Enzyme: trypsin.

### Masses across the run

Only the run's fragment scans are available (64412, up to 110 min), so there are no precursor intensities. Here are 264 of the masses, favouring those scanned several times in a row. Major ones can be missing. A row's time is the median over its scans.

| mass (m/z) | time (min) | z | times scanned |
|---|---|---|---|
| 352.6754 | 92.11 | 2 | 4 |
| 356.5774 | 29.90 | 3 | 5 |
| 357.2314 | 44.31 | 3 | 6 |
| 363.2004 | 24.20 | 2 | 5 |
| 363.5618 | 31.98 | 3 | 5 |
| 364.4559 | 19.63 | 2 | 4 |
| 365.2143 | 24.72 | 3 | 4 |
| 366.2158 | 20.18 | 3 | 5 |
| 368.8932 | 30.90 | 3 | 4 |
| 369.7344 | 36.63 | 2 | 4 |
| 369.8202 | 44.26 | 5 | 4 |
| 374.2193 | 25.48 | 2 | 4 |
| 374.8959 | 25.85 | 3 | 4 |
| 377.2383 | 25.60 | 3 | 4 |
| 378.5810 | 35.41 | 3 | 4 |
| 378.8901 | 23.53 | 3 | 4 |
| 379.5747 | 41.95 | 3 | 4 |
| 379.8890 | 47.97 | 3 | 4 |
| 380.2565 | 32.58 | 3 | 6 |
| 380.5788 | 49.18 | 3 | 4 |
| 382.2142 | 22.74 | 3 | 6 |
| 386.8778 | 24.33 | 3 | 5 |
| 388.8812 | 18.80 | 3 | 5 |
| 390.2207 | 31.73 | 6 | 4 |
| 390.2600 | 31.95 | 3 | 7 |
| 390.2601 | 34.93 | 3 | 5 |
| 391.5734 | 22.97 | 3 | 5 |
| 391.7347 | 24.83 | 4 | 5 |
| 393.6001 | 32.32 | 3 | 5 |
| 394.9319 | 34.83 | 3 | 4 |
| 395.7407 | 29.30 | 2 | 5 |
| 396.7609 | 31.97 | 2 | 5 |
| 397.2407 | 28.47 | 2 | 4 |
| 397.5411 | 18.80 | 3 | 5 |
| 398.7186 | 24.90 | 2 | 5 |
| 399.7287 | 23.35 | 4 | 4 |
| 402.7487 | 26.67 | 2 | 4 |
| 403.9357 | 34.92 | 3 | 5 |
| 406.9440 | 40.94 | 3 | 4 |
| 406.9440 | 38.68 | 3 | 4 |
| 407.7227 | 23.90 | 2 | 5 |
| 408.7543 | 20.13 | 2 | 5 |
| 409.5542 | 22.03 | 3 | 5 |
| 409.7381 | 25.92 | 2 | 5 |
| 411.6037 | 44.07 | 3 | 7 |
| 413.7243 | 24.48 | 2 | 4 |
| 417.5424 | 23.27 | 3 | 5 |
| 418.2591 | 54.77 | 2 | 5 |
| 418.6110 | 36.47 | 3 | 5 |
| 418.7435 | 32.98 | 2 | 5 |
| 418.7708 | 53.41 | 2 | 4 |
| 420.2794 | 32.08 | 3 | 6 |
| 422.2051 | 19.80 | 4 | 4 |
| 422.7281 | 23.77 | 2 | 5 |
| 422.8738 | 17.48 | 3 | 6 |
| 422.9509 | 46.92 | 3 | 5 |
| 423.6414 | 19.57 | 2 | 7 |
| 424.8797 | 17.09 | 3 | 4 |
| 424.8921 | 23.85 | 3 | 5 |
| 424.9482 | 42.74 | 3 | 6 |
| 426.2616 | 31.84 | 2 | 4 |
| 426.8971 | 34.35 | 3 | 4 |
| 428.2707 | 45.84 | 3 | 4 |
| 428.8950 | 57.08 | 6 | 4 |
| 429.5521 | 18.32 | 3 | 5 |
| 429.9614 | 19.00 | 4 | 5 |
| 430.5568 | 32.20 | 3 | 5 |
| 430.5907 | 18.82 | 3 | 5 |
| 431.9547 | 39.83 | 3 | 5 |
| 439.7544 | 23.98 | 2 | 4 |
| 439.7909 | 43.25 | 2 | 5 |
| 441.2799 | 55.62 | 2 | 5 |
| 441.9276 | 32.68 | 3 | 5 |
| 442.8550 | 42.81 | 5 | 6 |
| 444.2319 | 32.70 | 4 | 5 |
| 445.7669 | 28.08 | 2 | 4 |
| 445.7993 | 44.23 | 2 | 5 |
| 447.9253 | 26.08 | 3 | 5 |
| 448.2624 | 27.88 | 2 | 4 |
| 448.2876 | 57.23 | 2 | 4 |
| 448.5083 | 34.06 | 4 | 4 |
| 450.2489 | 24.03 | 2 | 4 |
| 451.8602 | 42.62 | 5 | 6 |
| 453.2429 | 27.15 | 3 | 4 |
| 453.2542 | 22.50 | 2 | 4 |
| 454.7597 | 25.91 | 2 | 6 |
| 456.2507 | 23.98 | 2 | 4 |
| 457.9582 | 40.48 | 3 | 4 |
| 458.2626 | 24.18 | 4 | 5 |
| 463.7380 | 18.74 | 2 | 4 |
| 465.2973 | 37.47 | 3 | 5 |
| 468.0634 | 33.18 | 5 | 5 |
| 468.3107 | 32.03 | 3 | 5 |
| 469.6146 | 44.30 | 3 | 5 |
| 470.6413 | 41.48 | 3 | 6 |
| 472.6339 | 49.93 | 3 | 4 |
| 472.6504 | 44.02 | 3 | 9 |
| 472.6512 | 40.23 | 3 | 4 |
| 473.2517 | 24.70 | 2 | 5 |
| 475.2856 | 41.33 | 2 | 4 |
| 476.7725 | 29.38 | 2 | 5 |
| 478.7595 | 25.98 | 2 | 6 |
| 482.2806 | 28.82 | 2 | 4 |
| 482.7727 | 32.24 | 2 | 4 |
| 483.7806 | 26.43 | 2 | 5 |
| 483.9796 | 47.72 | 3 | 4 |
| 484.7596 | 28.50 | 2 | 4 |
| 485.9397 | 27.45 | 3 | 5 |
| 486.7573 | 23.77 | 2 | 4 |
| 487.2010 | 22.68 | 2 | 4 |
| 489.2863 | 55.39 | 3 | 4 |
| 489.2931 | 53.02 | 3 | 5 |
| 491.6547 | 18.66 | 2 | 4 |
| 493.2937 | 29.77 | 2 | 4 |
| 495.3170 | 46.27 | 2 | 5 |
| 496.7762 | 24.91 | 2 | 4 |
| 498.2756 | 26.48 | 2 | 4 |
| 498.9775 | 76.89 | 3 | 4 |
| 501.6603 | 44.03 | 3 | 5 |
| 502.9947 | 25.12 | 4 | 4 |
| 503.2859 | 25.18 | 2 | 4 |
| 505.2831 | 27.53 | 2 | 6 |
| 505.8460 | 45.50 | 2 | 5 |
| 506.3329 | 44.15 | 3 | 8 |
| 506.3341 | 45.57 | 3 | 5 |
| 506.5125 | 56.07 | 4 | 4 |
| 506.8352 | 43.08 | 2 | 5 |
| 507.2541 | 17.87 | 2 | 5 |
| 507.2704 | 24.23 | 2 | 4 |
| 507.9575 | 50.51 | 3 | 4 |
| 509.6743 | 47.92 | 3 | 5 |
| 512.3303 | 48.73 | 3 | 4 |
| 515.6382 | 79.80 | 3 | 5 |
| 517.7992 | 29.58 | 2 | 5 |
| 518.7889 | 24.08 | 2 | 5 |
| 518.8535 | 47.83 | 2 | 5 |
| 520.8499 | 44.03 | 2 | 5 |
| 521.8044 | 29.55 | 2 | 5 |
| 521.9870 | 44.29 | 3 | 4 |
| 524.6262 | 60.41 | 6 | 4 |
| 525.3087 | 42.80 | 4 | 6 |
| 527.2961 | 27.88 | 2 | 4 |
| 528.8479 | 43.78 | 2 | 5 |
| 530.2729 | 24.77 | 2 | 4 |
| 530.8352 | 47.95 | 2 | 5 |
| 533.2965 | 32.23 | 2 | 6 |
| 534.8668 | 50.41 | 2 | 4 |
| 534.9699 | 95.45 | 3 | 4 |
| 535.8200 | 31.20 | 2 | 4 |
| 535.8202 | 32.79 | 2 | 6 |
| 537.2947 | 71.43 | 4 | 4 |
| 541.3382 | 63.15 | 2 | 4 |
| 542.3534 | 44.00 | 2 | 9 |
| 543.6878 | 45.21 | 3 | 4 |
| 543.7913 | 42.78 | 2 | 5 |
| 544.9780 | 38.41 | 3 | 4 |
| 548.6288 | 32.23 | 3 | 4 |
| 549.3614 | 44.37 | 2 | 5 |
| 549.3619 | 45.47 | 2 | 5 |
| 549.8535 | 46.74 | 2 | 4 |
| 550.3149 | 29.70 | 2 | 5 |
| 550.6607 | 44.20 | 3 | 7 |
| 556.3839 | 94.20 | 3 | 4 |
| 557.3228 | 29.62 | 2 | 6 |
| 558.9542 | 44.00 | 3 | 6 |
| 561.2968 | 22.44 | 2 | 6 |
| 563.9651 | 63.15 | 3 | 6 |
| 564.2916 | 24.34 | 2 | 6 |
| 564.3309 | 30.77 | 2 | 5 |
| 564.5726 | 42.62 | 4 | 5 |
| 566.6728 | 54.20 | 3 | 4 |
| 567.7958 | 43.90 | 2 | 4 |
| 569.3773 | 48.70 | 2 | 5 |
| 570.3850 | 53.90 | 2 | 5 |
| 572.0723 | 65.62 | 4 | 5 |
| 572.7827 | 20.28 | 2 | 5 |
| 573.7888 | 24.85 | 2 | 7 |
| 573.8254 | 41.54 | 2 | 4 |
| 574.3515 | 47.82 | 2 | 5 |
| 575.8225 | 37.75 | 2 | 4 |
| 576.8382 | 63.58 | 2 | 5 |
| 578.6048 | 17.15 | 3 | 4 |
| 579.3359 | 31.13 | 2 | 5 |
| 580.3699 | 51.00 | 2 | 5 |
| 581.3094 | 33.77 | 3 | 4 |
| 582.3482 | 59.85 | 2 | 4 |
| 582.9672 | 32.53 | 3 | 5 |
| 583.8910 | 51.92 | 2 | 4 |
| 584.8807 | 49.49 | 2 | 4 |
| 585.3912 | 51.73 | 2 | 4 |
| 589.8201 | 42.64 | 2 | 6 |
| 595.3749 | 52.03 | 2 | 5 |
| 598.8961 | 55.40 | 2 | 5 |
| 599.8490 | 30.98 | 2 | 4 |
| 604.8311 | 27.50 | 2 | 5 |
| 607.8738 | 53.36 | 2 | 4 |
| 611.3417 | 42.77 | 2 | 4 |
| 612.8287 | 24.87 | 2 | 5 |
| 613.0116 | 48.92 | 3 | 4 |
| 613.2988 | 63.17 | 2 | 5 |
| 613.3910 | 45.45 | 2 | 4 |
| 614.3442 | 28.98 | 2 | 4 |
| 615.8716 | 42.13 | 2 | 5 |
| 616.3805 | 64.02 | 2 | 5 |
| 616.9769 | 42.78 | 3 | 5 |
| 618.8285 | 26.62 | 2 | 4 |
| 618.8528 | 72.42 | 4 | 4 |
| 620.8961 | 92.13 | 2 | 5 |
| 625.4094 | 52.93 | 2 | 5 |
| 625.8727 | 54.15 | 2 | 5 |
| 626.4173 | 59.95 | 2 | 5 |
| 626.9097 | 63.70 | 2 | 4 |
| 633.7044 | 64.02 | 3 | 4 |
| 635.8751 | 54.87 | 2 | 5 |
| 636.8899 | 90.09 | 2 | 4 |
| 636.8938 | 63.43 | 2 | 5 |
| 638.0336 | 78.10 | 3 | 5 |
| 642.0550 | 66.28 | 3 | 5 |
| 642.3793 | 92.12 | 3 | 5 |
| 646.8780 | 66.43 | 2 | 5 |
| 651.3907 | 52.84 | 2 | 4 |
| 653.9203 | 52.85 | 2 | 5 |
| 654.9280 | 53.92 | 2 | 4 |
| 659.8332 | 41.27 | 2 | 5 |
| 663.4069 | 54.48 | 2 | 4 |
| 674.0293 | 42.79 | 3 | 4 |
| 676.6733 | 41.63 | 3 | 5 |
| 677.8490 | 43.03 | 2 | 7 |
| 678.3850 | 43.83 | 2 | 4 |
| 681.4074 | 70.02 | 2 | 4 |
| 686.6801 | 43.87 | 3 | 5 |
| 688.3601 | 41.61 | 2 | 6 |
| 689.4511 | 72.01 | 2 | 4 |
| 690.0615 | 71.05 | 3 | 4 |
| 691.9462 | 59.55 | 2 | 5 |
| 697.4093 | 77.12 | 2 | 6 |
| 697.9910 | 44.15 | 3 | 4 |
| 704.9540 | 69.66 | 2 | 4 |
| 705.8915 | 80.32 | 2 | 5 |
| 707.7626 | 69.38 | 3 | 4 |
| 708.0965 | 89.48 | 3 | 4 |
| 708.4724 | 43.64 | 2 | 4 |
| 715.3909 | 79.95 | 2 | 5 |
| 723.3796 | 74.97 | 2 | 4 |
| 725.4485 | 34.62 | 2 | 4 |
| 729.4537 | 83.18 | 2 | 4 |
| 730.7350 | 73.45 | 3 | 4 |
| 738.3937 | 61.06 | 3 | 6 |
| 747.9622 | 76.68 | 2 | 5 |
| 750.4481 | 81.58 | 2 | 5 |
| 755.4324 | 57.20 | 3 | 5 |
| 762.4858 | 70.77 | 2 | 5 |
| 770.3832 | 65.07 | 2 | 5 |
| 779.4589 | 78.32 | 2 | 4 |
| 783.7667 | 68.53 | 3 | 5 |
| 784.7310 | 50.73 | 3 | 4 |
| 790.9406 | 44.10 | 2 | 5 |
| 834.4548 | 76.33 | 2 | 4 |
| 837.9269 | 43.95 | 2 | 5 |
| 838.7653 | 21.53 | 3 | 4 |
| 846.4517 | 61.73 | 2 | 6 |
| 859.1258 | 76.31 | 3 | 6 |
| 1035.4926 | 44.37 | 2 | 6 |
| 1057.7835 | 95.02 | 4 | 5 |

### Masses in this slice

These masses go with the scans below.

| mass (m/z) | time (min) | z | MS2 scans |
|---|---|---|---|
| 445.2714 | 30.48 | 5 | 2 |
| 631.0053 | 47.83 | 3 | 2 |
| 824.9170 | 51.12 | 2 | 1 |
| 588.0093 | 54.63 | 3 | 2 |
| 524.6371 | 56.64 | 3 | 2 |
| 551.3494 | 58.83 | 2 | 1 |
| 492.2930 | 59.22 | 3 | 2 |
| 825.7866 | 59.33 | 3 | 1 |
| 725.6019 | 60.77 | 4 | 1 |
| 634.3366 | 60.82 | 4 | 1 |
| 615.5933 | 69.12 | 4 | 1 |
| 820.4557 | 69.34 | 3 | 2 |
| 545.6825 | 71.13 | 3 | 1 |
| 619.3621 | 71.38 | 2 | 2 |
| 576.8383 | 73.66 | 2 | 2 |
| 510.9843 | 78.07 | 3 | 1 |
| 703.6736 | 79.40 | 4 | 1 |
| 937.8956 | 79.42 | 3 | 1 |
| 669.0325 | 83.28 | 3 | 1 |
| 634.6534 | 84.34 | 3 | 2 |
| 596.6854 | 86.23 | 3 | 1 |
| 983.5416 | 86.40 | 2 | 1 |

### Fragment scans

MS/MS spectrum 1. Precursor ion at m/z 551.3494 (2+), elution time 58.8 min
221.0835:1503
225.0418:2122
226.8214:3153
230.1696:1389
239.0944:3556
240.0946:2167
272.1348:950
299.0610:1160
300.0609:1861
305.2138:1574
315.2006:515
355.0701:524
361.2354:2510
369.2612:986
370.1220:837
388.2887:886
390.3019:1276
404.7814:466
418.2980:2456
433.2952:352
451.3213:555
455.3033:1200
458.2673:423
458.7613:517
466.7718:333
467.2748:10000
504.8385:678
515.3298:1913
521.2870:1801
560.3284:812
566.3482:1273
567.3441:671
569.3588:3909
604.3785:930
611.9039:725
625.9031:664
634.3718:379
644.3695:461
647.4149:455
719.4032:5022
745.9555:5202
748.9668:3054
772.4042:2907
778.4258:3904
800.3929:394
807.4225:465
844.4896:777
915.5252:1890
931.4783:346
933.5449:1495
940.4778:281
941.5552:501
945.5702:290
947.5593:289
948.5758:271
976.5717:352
Leading candidate: none found

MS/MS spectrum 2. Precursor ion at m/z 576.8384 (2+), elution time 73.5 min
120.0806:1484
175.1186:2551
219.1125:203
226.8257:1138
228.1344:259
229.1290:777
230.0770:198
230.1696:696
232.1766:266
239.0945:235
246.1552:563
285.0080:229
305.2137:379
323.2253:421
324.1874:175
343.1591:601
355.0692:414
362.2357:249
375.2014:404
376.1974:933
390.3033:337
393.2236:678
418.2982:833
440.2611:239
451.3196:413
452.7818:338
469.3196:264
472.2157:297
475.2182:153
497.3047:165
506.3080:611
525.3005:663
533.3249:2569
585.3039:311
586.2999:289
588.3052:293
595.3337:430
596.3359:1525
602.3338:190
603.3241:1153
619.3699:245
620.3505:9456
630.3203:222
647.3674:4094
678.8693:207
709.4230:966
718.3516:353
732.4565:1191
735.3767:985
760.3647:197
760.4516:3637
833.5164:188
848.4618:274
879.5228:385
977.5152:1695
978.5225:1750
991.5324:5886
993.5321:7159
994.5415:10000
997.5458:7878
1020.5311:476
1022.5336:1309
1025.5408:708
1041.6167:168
Leading candidate: [TMTpro]-LDNLFAR [99%]
Peak assignments: imm F at 120.0806, y1 at 175.1186, y2-NH3 at 229.1290, y2 at 246.1552, intact tag at 305.2137, int. DNL at 343.1591, int. NLF at 375.2014, y3-NH3 at 376.1974, a1 at 390.3033, y3 at 393.2236, b1 at 418.2982, y4 at 506.3080, b2 at 533.3249, y5-NH3 at 603.3241, a3 at 619.3699, y5 at 620.3505, b3 at 647.3674, y6-NH3 at 718.3516, a4 at 732.4565, y6 at 735.3767, b4 at 760.4516

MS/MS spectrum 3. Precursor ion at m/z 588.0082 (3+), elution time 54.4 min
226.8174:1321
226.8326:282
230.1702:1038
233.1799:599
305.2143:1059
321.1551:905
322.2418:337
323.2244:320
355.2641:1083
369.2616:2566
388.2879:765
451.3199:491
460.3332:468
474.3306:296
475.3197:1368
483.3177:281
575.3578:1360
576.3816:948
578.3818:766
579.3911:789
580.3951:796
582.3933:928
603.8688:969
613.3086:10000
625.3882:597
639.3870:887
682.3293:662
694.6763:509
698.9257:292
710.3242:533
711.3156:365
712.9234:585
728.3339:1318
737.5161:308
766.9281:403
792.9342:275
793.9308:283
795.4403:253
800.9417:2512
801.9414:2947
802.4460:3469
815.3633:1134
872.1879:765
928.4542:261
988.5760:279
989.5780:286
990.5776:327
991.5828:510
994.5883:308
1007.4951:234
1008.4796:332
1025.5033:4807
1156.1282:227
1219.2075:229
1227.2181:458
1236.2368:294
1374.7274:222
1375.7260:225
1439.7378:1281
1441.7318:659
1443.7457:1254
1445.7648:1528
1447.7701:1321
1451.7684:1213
Leading candidate: [TMTpro]-K[TMTpro]PISN[Deamidated]GAFYR [99%]
Peak assignments: intact tag at 305.2143, y2-NH3 at 321.1551, b1²⁺ at 369.2616, b3²⁺ at 474.3306, b5²⁺ at 575.3578, b6²⁺ at 603.8688, y5 at 613.3086, b7²⁺ at 639.3870, y6-NH3 at 711.3156, b8²⁺ at 712.9234, y6 at 728.3339, b1 at 737.5161, y7 at 815.3633, y8 at 928.4542, y9-H2O at 1007.4951, y9-NH3 at 1008.4796, y9 at 1025.5033

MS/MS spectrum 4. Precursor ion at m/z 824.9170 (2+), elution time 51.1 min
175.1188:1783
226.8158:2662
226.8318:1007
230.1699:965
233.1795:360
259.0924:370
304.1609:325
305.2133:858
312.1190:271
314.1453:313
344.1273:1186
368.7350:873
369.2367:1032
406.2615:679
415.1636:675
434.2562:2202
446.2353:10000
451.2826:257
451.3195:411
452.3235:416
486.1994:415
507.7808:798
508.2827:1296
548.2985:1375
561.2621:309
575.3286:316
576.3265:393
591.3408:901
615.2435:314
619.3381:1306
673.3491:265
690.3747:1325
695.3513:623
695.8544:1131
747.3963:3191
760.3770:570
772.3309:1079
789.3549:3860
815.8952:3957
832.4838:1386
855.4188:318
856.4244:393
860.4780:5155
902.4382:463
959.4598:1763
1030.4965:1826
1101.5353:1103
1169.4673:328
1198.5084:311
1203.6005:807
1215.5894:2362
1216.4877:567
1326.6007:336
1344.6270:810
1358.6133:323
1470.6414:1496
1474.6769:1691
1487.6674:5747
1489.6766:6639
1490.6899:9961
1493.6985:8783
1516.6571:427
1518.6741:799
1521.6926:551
Leading candidate: [TMTpro]-ENAAGIPMDAAER [99%]
Peak assignments: y1 at 175.1188, y2 at 304.1609, intact tag at 305.2133, int. NAAG at 314.1453, int. PMD at 344.1273, a1 at 406.2615, int. PMDA at 415.1636, b1 at 434.2562, y4 at 446.2353, int. PMDAA at 486.1994, b2 at 548.2985, y5 at 561.2621, a3 at 591.3408, int. PMDAAE at 615.2435, b3 at 619.3381, b4-NH3 at 673.3491, b4 at 690.3747, b5 at 747.3963, y7-NH3 at 772.3309, y7 at 789.3549, a6 at 832.4838, b6 at 860.4780, y8 at 902.4382, y9 at 959.4598, y10 at 1030.4965, y11 at 1101.5353, b9 at 1203.6005

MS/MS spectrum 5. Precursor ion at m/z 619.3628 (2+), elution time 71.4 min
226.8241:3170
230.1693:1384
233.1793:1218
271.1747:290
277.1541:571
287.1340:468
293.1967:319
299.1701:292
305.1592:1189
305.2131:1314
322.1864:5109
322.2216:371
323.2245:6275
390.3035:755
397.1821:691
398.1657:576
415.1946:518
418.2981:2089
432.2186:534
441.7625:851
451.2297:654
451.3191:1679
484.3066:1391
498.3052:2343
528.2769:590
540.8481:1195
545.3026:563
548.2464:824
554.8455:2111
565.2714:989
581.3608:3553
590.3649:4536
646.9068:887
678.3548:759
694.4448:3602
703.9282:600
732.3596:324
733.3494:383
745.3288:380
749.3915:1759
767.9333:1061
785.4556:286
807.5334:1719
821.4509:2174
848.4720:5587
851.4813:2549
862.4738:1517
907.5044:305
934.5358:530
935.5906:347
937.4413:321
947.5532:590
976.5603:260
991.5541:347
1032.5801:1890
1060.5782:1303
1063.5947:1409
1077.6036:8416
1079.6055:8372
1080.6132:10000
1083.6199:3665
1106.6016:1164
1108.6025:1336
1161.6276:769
Leading candidate: [TMTpro]-IAAINEFR [90%]
Peak assignments: y2-NH3 at 305.1592, intact tag at 305.2131, y2 at 322.1864, a1 at 390.3035, b1 at 418.2981, y3 at 451.2297, y4-NH3 at 548.2464, y4 at 565.2714, y5 at 678.3548, y6-NH3 at 732.3596, y6 at 749.3915

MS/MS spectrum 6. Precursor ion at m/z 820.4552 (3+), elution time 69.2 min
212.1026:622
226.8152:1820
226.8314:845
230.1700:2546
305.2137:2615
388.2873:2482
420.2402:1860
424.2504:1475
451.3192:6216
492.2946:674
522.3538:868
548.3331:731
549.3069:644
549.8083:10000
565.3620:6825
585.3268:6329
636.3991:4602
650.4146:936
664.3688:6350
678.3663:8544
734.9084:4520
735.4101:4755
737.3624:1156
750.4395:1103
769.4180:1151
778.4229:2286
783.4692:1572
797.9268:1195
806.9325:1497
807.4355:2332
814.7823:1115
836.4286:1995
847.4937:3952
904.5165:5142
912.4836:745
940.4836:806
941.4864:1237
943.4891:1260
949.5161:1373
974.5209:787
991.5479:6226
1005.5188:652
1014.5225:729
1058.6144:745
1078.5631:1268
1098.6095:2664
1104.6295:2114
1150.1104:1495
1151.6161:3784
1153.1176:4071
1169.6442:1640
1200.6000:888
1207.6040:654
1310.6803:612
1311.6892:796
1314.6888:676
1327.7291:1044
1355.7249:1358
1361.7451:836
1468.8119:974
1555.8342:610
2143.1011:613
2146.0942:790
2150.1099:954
Leading candidate: [TMTpro]-DK[TMTpro]MDAWLSGPNANK[TMTpro] [99%]
Peak assignments: int. PN at 212.1026, intact tag at 305.2137, b1 at 420.2402, y5²⁺ at 424.2504, y1 at 451.3192, b3²⁺ at 492.2946, y2-NH3 at 548.3331, b4²⁺ at 549.8083, y2 at 565.3620, b5²⁺ at 585.3268, y3 at 636.3991, b6²⁺ at 678.3663, b7²⁺ at 734.9084, b7²⁺ M+1 at 735.4101, y4 at 750.4395, b8-H2O²⁺ at 769.4180, b8²⁺ at 778.4229, b9-H2O²⁺ at 797.9268, b9²⁺ at 806.9325, b9²⁺ M+1 at 807.4355, prec-NH3³⁺ at 814.7823, y5 at 847.4937, y6 at 904.5165, b11²⁺ at 912.4836, y7-NH3 at 974.5209, y7 at 991.5479, b4 at 1098.6095, y8 at 1104.6295, b5 at 1169.6442, a6 at 1327.7291, b6 at 1355.7249, y10 at 1361.7451, b7 at 1468.8119, b8 at 1555.8342

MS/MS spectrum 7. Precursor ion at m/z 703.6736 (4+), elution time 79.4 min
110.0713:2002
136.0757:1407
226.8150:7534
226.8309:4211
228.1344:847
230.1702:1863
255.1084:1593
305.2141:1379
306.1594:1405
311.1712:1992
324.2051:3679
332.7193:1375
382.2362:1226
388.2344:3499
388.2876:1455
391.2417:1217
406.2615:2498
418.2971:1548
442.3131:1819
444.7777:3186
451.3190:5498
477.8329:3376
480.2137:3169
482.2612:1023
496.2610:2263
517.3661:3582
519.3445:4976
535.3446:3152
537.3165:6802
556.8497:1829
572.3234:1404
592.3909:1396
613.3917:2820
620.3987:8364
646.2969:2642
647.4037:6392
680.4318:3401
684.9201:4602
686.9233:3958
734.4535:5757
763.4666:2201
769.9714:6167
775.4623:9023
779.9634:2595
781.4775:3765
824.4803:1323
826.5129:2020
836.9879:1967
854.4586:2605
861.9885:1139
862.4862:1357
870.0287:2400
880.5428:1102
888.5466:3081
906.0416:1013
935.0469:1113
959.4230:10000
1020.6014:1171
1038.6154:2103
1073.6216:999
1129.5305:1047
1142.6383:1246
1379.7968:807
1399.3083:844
Leading candidate: [TMTpro]-TLQQLNASIAVEGLDAK[TMTpro]K[TMTpro] [99%]
Peak assignments: intact tag at 305.2141, b1 at 406.2615, y2²⁺ at 442.3131, y1 at 451.3190, y3²⁺ at 477.8329, b2 at 519.3445, y4²⁺ at 535.3446, y6²⁺ at 620.3987, b3 at 647.4037, y7²⁺ at 684.9201, y8²⁺ at 734.4535, y9²⁺ at 769.9714, b4 at 775.4623, y10²⁺ at 826.5129, y11²⁺ at 870.0287, b5 at 888.5466, b7 at 1073.6216, b8-H2O at 1142.6383
Likely co-fragmented peptide: [TMTpro]-LVYTVTGLPTDNPEMR, charge 3, m/z 704.04; its peaks: y2 at 306.1594, b2 at 517.3661, y5 at 646.2969, b3 at 680.4318, b4 at 781.4775, b5 at 880.5428, y8 at 959.4230, b7 at 1038.6154, y10 at 1129.5305

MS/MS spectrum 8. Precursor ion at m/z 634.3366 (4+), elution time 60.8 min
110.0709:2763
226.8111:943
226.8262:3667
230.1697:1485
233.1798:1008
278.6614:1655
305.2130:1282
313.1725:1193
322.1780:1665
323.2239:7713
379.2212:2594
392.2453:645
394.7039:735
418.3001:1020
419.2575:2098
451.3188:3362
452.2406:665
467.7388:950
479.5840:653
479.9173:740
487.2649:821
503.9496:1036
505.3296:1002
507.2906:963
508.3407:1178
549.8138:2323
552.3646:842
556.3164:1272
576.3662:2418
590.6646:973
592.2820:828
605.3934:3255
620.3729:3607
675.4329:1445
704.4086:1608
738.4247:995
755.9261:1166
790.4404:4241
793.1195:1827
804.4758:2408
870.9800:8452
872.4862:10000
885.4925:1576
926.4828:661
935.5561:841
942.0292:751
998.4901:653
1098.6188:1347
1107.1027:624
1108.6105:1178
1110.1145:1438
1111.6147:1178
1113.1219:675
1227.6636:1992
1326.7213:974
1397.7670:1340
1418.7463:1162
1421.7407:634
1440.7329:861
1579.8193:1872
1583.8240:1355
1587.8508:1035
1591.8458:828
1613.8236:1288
Leading candidate: unassigned

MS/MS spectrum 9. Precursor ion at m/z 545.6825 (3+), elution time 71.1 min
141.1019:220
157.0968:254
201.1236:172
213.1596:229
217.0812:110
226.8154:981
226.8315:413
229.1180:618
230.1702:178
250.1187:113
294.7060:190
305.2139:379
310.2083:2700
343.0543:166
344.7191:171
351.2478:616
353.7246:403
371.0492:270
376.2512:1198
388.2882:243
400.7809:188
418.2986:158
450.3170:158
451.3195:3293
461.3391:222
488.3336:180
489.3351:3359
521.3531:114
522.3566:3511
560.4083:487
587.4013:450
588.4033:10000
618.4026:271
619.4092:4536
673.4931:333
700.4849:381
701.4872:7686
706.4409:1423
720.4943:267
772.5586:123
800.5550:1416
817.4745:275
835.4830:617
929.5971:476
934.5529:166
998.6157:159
Leading candidate: [TMTpro]-ALVIVESPAK[TMTpro] [99%]
Peak assignments: int. VE-CO at 201.1236, int. LV at 213.1596, int. ES at 217.0812, int. VE at 229.1180, intact tag at 305.2139, y3²⁺ at 310.2083, y4-H2O²⁺ at 344.7191, y4²⁺ at 353.7246, b1 at 376.2512, y1 at 451.3195, a2 at 461.3391, b2 at 489.3351, y2 at 522.3566, a3 at 560.4083, b3 at 588.4033, y3 at 619.4092, a4 at 673.4931, b4 at 701.4872, y4 at 706.4409, a5 at 772.5586, b5 at 800.5550, y5-H2O at 817.4745, y5 at 835.4830, b6 at 929.5971, y6 at 934.5529, b7-H2O at 998.6157

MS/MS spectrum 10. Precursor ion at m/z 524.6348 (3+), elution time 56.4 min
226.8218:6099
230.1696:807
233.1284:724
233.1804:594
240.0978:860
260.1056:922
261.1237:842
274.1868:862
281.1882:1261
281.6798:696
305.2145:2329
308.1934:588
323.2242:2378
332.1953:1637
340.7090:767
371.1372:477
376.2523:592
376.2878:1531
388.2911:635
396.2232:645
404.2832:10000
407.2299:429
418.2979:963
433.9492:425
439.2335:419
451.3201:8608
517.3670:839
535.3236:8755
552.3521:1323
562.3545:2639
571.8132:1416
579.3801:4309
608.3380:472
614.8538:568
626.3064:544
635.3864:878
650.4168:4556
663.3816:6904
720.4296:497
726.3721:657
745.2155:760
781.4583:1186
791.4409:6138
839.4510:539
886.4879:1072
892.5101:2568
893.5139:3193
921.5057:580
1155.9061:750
Leading candidate: [TMTpro]-VMQQMAQK[TMTpro] [99%]
Peak assignments: int. MQ at 260.1056, y2-NH3²⁺ at 281.6798, intact tag at 305.2145, a1 at 376.2878, b1 at 404.2832, y1 at 451.3201, b2 at 535.3236, y2-NH3 at 562.3545, y2 at 579.3801, a3 at 635.3864, y3 at 650.4168, b3 at 663.3816, y4 at 781.4583, b4 at 791.4409

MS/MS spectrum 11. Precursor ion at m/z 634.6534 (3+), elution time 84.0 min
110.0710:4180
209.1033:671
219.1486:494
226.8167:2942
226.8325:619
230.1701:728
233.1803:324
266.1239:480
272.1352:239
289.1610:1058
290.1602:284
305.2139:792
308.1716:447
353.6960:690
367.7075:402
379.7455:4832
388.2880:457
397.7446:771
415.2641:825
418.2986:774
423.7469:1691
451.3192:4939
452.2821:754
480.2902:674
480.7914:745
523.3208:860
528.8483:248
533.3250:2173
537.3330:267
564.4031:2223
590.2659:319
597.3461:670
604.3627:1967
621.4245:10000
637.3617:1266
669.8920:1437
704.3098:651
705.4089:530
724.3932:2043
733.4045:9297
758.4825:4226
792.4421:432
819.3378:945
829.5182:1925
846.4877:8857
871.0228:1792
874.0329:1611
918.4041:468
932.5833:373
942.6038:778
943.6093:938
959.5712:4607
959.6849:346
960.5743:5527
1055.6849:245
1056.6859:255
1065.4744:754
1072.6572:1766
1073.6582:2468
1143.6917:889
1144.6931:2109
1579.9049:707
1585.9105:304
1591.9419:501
Leading candidate: [TMTpro]-FANSLFVN[Deamidated]NWDNR [90%]
Peak assignments: y2-NH3 at 272.1352, y2 at 289.1610, intact tag at 305.2139, b1 at 452.2821, b2 at 523.3208, y4 at 590.2659, b3 at 637.3617, y5 at 704.3098, b4 at 724.3932, y6 at 819.3378, y7 at 918.4041, y8 at 1065.4744

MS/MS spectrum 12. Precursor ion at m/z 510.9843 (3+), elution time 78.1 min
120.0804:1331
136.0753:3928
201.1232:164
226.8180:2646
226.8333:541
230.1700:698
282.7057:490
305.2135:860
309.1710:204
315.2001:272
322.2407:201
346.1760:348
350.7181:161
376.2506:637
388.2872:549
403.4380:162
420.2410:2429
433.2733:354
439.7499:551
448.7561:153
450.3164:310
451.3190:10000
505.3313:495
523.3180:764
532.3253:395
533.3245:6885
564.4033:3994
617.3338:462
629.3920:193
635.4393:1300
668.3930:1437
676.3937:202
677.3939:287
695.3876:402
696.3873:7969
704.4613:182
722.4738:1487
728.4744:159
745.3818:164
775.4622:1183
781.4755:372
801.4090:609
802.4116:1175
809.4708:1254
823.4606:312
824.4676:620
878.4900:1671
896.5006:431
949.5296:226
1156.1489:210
Leading candidate: [TMTpro]-DLYLSALK[TMTpro] [99%]
Peak assignments: imm Y at 136.0753, int. LS at 201.1232, y2²⁺ at 282.7057, intact tag at 305.2135, b1 at 420.2410, y1 at 451.3190, a2 at 505.3313, b2 at 533.3245, y2 at 564.4033, y3 at 635.4393, a3 at 668.3930, b3 at 696.3873, y4-H2O at 704.4613, y4 at 722.4738, a4 at 781.4755, b4 at 809.4708, b5-H2O at 878.4900, b5 at 896.5006, b6-H2O at 949.5296

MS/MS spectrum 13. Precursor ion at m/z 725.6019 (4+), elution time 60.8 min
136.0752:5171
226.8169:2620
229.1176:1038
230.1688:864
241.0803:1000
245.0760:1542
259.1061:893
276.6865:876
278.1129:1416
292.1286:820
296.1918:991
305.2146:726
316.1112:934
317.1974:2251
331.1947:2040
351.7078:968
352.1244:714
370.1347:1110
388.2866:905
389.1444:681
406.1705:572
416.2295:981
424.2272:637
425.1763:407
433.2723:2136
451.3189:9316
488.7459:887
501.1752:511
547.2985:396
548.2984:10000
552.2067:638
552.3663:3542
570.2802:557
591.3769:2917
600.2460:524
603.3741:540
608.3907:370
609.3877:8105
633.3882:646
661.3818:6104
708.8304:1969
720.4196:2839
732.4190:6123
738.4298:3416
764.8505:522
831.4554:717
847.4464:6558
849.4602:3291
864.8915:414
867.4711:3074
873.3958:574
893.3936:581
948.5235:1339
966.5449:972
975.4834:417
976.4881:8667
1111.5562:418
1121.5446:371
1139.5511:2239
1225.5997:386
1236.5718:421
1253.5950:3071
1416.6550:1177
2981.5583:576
Leading candidate: [TMTpro]-QDIADEYNYQNSGMVEEGTK[TMTpro] [99%]
Peak assignments: imm Y at 136.0752, int. DI at 229.1176, int. DE at 245.0760, y2²⁺ at 276.6865, int. YN at 278.1129, int. YQ at 292.1286, y3-H2O²⁺ at 296.1918, intact tag at 305.2146, int. ADE at 316.1112, int. NYQ at 406.1705, b1 at 433.2723, y1 at 451.3189, b2 at 548.2984, y2 at 552.3663, y3-H2O at 591.3769, y3 at 609.3877, a3 at 633.3882, b3 at 661.3818, y4-H2O at 720.4196, b4 at 732.4190, y4 at 738.4298, b5 at 847.4464, y5-H2O at 849.4602, y5 at 867.4711, y6-H2O at 948.5235, y6 at 966.5449, b6 at 976.4881, a7 at 1111.5562, b7-H2O at 1121.5446, b7 at 1139.5511, a8 at 1225.5997, b8-NH3 at 1236.5718, b8 at 1253.5950, b9 at 1416.6550

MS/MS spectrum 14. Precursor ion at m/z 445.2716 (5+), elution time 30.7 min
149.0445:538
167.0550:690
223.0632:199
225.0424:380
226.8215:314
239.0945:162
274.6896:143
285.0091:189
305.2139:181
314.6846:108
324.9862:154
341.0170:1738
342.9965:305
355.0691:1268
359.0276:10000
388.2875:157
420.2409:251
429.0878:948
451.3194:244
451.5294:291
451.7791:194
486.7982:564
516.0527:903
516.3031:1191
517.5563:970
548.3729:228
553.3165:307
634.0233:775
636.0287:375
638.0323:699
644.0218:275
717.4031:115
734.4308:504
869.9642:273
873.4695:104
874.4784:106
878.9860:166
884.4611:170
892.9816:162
Leading candidate: [TMTpro]-DK[TMTpro]NQRPGRNPK[TMTpro] [75%]; other [25%]
Peak assignments: y2²⁺ at 274.6896, intact tag at 305.2139, b1 at 420.2409, y1 at 451.3194, y6²⁺ at 486.7982, y2 at 548.3729

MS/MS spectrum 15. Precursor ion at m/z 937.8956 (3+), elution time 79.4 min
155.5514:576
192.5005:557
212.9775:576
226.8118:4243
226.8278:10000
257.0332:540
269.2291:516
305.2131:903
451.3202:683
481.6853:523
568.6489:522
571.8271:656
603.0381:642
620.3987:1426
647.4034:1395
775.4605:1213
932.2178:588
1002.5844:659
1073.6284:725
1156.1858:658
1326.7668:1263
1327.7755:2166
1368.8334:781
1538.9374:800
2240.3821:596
Same neutral mass as scan 7, at another charge and at about the same time. Recurring here: scan 7's b3, b4, b7, y1 and y6²⁺.
Leading candidate: [TMTpro]-TLQQLNASIAVEGLDAK[TMTpro]K[TMTpro] [90%]
Peak assignments: intact tag at 305.2131, y1 at 451.3202, y6²⁺ at 620.3987, b3 at 647.4034, b4 at 775.4605, prec-NH3³⁺ at 932.2178, b6 at 1002.5844, b7 at 1073.6284, b10-H2O at 1326.7668, y7 at 1368.8334, y9 at 1538.9374

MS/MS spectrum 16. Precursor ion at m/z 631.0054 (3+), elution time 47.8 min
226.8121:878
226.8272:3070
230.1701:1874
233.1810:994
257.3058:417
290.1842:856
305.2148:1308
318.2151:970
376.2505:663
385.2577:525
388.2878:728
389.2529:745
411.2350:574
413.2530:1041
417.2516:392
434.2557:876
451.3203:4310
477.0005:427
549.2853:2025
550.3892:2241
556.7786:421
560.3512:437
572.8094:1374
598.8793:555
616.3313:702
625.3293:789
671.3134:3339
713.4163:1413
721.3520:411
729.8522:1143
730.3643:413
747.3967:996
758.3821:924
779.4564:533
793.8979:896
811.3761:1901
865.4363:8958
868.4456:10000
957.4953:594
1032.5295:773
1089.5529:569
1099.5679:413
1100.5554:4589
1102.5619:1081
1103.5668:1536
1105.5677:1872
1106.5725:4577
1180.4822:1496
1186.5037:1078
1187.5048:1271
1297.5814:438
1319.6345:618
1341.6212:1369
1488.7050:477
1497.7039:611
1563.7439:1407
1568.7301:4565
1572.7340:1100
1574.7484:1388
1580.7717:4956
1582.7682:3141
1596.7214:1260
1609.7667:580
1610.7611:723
Leading candidate: [TMTpro]-ANQEITENDVK[TMTpro], carrying a sodium ion in place of a proton (+21.982 Da) at an undetermined site [40%]; other [60%]
Peak assignments: intact tag at 305.2148, b1 at 376.2505, y1 at 451.3203, y2 at 550.3892, y7²⁺ at 572.8094, prec-NH3³⁺ at 625.3293, b4-NH3 at 730.3643, b4 at 747.3967, y10²⁺ at 758.3821, y4 at 779.4564, b9 at 1341.6212

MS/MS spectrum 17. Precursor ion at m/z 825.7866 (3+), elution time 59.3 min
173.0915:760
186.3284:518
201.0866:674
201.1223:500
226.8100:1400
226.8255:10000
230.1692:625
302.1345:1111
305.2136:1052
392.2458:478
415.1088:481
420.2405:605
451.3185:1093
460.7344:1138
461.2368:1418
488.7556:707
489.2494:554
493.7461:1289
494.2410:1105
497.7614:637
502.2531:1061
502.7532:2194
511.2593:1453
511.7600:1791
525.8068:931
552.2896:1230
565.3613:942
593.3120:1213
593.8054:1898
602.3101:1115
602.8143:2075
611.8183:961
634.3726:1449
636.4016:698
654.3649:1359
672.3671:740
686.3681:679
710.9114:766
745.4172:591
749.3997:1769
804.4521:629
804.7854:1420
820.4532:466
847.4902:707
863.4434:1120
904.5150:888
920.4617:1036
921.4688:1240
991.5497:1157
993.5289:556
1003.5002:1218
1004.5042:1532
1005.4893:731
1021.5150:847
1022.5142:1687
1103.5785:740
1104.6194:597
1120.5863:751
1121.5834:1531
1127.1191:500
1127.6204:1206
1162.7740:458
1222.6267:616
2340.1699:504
Against scan 6, the neutral mass is about 15.99 Da heavier. Recurring here: scan 6's b1, y1, y2, y3, y5, y6, y7 and y8. Moved by the same mass, divided by the ion's charge: that scan's b6²⁺ to 686.3681.
Leading candidate: [TMTpro]-DK[TMTpro]M[Oxidation]DAWLSGPNANK[TMTpro] [99%]
Peak assignments: intact tag at 305.2136, a1 at 392.2458, b1 at 420.2405, y1 at 451.3185, y2 at 565.3613, y3 at 636.4016, y10-H2O²⁺ at 672.3671, b6²⁺ at 686.3681, prec-CH4SO³⁺ at 804.4521, prec-CH4SO³⁺ M+1 at 804.7854, y5 at 847.4902, b10²⁺ at 863.4434, y6 at 904.5150, y7 at 991.5497, b13-NH3²⁺ at 1004.5042, y8 at 1104.6194

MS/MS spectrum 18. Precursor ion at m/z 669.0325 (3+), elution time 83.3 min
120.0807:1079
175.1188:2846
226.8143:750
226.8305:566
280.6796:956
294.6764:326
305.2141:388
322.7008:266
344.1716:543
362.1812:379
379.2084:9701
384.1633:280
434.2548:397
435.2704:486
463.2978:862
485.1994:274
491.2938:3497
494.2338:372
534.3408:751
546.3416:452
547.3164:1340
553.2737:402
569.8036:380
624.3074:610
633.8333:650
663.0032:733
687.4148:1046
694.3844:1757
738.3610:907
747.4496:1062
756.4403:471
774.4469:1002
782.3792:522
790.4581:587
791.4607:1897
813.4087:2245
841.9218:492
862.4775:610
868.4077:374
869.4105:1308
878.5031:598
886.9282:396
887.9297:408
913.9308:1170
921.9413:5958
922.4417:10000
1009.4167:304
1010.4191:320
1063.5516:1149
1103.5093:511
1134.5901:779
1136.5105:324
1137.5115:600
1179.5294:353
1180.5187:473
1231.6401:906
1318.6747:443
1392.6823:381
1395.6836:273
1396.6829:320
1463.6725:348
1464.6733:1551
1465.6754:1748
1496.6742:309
Leading candidate: [TMTpro]-WPVSPASNDNVVFLR [99%]
Peak assignments: imm F at 120.0807, y1 at 175.1188, intact tag at 305.2141, y3 at 435.2704, a1 at 463.2978, int. PASND at 485.1994, b1 at 491.2938, y4 at 534.3408, b3 at 687.4148, y6 at 747.4496, b4-H2O at 756.4403, b4 at 774.4469, y7 at 862.4775, y9 at 1063.5516, y10 at 1134.5901, y11 at 1231.6401, y12 at 1318.6747
Likely co-fragmented peptide: [TMTpro]-EIPFLYASSAATYGGR, charge 3, m/z 669.69; its peaks: y5 at 553.2737, y6 at 624.3074, y8 at 782.3792, b4 at 791.4607, y9 at 869.4105, y11 at 1103.5093

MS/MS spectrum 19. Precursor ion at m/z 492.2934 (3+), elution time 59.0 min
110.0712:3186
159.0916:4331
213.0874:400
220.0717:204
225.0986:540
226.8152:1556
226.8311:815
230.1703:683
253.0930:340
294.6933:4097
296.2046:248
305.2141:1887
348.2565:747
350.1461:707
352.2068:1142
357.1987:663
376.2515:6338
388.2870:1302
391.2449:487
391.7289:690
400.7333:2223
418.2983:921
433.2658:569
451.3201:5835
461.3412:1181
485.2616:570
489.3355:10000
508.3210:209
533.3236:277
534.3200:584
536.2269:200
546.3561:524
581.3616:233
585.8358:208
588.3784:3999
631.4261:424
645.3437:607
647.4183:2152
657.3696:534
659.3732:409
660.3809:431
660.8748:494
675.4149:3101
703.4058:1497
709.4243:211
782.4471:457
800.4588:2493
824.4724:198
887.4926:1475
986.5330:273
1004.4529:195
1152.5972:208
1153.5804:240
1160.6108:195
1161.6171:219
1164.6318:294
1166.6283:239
Leading candidate: [TMTpro]-ALWPDHK[TMTpro] [99%]
Peak assignments: imm H at 110.0712, imm W at 159.0916, int. PD at 213.0874, int. DH-CO at 225.0986, int. DH at 253.0930, y2²⁺ at 294.6933, intact tag at 305.2141, a1 at 348.2565, int. PDH at 350.1461, y3²⁺ at 352.2068, b1 at 376.2515, y4-H2O²⁺ at 391.7289, y4²⁺ at 400.7333, y1 at 451.3201, a2 at 461.3412, y5-NH3²⁺ at 485.2616, b2 at 489.3355, int. WPDH at 536.2269, y2 at 588.3784, a3 at 647.4183, b3 at 675.4149, y3 at 703.4058, y4-H2O at 782.4471, y4 at 800.4588, b5 at 887.4926, y5 at 986.5330

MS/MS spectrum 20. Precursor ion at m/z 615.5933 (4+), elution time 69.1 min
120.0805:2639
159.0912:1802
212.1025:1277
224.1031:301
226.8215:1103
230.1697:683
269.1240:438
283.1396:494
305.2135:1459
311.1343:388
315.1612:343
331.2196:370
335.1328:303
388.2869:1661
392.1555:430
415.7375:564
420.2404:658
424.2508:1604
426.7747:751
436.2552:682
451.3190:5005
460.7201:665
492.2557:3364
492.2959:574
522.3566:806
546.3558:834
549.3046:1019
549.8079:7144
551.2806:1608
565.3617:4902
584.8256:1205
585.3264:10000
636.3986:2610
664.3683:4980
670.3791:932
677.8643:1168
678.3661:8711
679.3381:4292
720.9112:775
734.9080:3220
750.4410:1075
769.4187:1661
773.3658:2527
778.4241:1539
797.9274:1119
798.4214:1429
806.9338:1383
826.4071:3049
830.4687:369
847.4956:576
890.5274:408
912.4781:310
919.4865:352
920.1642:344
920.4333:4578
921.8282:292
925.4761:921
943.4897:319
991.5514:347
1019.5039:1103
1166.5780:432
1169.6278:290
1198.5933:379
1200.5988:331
Same neutral mass as scan 6, in a different charge state and at about the same time. The peaks in common include that scan's b11²⁺, y1, y2, y3, y4, y5, y5²⁺ and y7.
Leading candidate: [TMTpro]-DK[TMTpro]MDAWLSGPNANK[TMTpro] [99%]
Peak assignments: imm W at 159.0912, int. PN at 212.1025, int. GPN at 269.1240, int. PNA at 283.1396, intact tag at 305.2135, y5-NH3²⁺ at 415.7375, b1 at 420.2404, y5²⁺ at 424.2508, b2²⁺ at 426.7747, y1 at 451.3190, b3²⁺ at 492.2959, b4²⁺ at 549.8079, y2 at 565.3617, b5²⁺ at 585.3264, y3 at 636.3986, b6²⁺ at 678.3661, b7²⁺ at 734.9080, y4 at 750.4410, b8-H2O²⁺ at 769.4187, b8²⁺ at 778.4241, b9-H2O²⁺ at 797.9274, b9-NH3²⁺ at 798.4214, b9²⁺ at 806.9338, y5-NH3 at 830.4687, y5 at 847.4956, b11²⁺ at 912.4781, y7 at 991.5514
Likely co-fragmented peptide: [TMTpro]-MDQFVFGSHPYGR, charge 3, m/z 615.64; its peaks: y4 at 492.2557, b2 at 551.2806, b3 at 679.3381, y7 at 773.3658, b4 at 826.4071, y8 at 920.4333, b5 at 925.4761, y9 at 1019.5039, y10 at 1166.5780

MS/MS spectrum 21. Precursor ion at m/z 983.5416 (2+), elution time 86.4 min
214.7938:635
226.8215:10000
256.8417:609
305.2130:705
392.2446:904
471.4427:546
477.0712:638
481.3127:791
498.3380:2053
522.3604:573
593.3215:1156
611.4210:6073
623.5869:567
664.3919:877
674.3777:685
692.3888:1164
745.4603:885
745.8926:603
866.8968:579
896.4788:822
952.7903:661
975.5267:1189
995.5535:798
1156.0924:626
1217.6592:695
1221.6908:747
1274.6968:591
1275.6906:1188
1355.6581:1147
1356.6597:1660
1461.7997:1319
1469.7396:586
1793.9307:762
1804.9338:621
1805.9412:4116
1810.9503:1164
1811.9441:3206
Leading candidate: [TMTpro]-SNSVGFVGGMDIPLIR [99%]
Peak assignments: intact tag at 305.2130, b1 at 392.2446, y4-NH3 at 481.3127, y4 at 498.3380, b3 at 593.3215, y5 at 611.4210, a4 at 664.3919, b4-H2O at 674.3777, b4 at 692.3888, b6 at 896.4788, b7 at 995.5535, y11 at 1217.6592, y12 at 1274.6968, b11 at 1355.6581, b11 M+1 at 1356.6597

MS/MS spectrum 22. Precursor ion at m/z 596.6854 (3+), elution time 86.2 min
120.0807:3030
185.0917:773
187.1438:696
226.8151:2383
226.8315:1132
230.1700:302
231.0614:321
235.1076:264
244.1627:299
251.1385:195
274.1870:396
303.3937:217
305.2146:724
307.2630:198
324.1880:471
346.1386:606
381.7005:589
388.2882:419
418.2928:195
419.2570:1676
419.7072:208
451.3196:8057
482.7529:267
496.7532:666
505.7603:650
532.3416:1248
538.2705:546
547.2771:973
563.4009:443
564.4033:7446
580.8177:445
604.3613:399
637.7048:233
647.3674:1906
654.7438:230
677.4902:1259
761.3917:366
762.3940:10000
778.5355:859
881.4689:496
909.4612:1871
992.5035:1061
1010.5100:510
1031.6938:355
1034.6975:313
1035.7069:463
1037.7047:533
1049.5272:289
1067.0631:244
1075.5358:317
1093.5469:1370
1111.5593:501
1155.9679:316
Leading candidate: [TMTpro]-NLDDFTTLLK[TMTpro] [99%]
Peak assignments: imm F at 120.0807, int. DD at 231.0614, intact tag at 305.2146, b1 at 419.2570, y1 at 451.3196, b2 at 532.3416, y2 at 564.4033, b3 at 647.3674, y3 at 677.4902, b4 at 762.3940, y4 at 778.5355, a5 at 881.4689, b5 at 909.4612, b6-H2O at 992.5035, b6 at 1010.5100, b7-H2O at 1093.5469, b7 at 1111.5593

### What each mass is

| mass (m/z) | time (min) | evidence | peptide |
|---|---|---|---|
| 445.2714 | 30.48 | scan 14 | [TMTpro]-DK[TMTpro]NQRPGRNPK[TMTpro] (uncertain) |
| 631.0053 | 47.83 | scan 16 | [TMTpro]-ANQEITENDVK[TMTpro], carrying a sodium ion in place of a proton (+21.982 Da) at an undetermined site (only a guess) |
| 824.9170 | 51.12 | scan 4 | [TMTpro]-ENAAGIPMDAAER |
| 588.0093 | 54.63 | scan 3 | [TMTpro]-K[TMTpro]PISN[Deamidated]GAFYR |
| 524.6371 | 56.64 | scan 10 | [TMTpro]-VMQQMAQK[TMTpro] |
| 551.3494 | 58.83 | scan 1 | not assigned |
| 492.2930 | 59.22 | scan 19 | [TMTpro]-ALWPDHK[TMTpro] |
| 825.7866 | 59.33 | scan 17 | [TMTpro]-DK[TMTpro]M[Oxidation]DAWLSGPNANK[TMTpro] |
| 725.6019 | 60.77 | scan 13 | [TMTpro]-QDIADEYNYQNSGMVEEGTK[TMTpro] |
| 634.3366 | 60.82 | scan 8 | not assigned |
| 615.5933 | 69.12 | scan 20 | [TMTpro]-DK[TMTpro]MDAWLSGPNANK[TMTpro] |
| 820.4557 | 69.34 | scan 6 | [TMTpro]-DK[TMTpro]MDAWLSGPNANK[TMTpro] |
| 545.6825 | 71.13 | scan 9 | [TMTpro]-ALVIVESPAK[TMTpro] |
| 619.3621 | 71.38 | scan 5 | [TMTpro]-IAAINEFR |
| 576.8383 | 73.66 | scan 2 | [TMTpro]-LDNLFAR |
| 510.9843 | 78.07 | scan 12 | [TMTpro]-DLYLSALK[TMTpro] |
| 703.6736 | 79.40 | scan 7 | [TMTpro]-TLQQLNASIAVEGLDAK[TMTpro]K[TMTpro] |
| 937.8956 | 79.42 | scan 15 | [TMTpro]-TLQQLNASIAVEGLDAK[TMTpro]K[TMTpro] |
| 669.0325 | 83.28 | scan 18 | [TMTpro]-WPVSPASNDNVVFLR |
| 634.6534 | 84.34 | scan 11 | [TMTpro]-FANSLFVN[Deamidated]NWDNR |
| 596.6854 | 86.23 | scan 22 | [TMTpro]-NLDDFTTLLK[TMTpro] |
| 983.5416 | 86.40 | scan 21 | [TMTpro]-SNSVGFVGGMDIPLIR |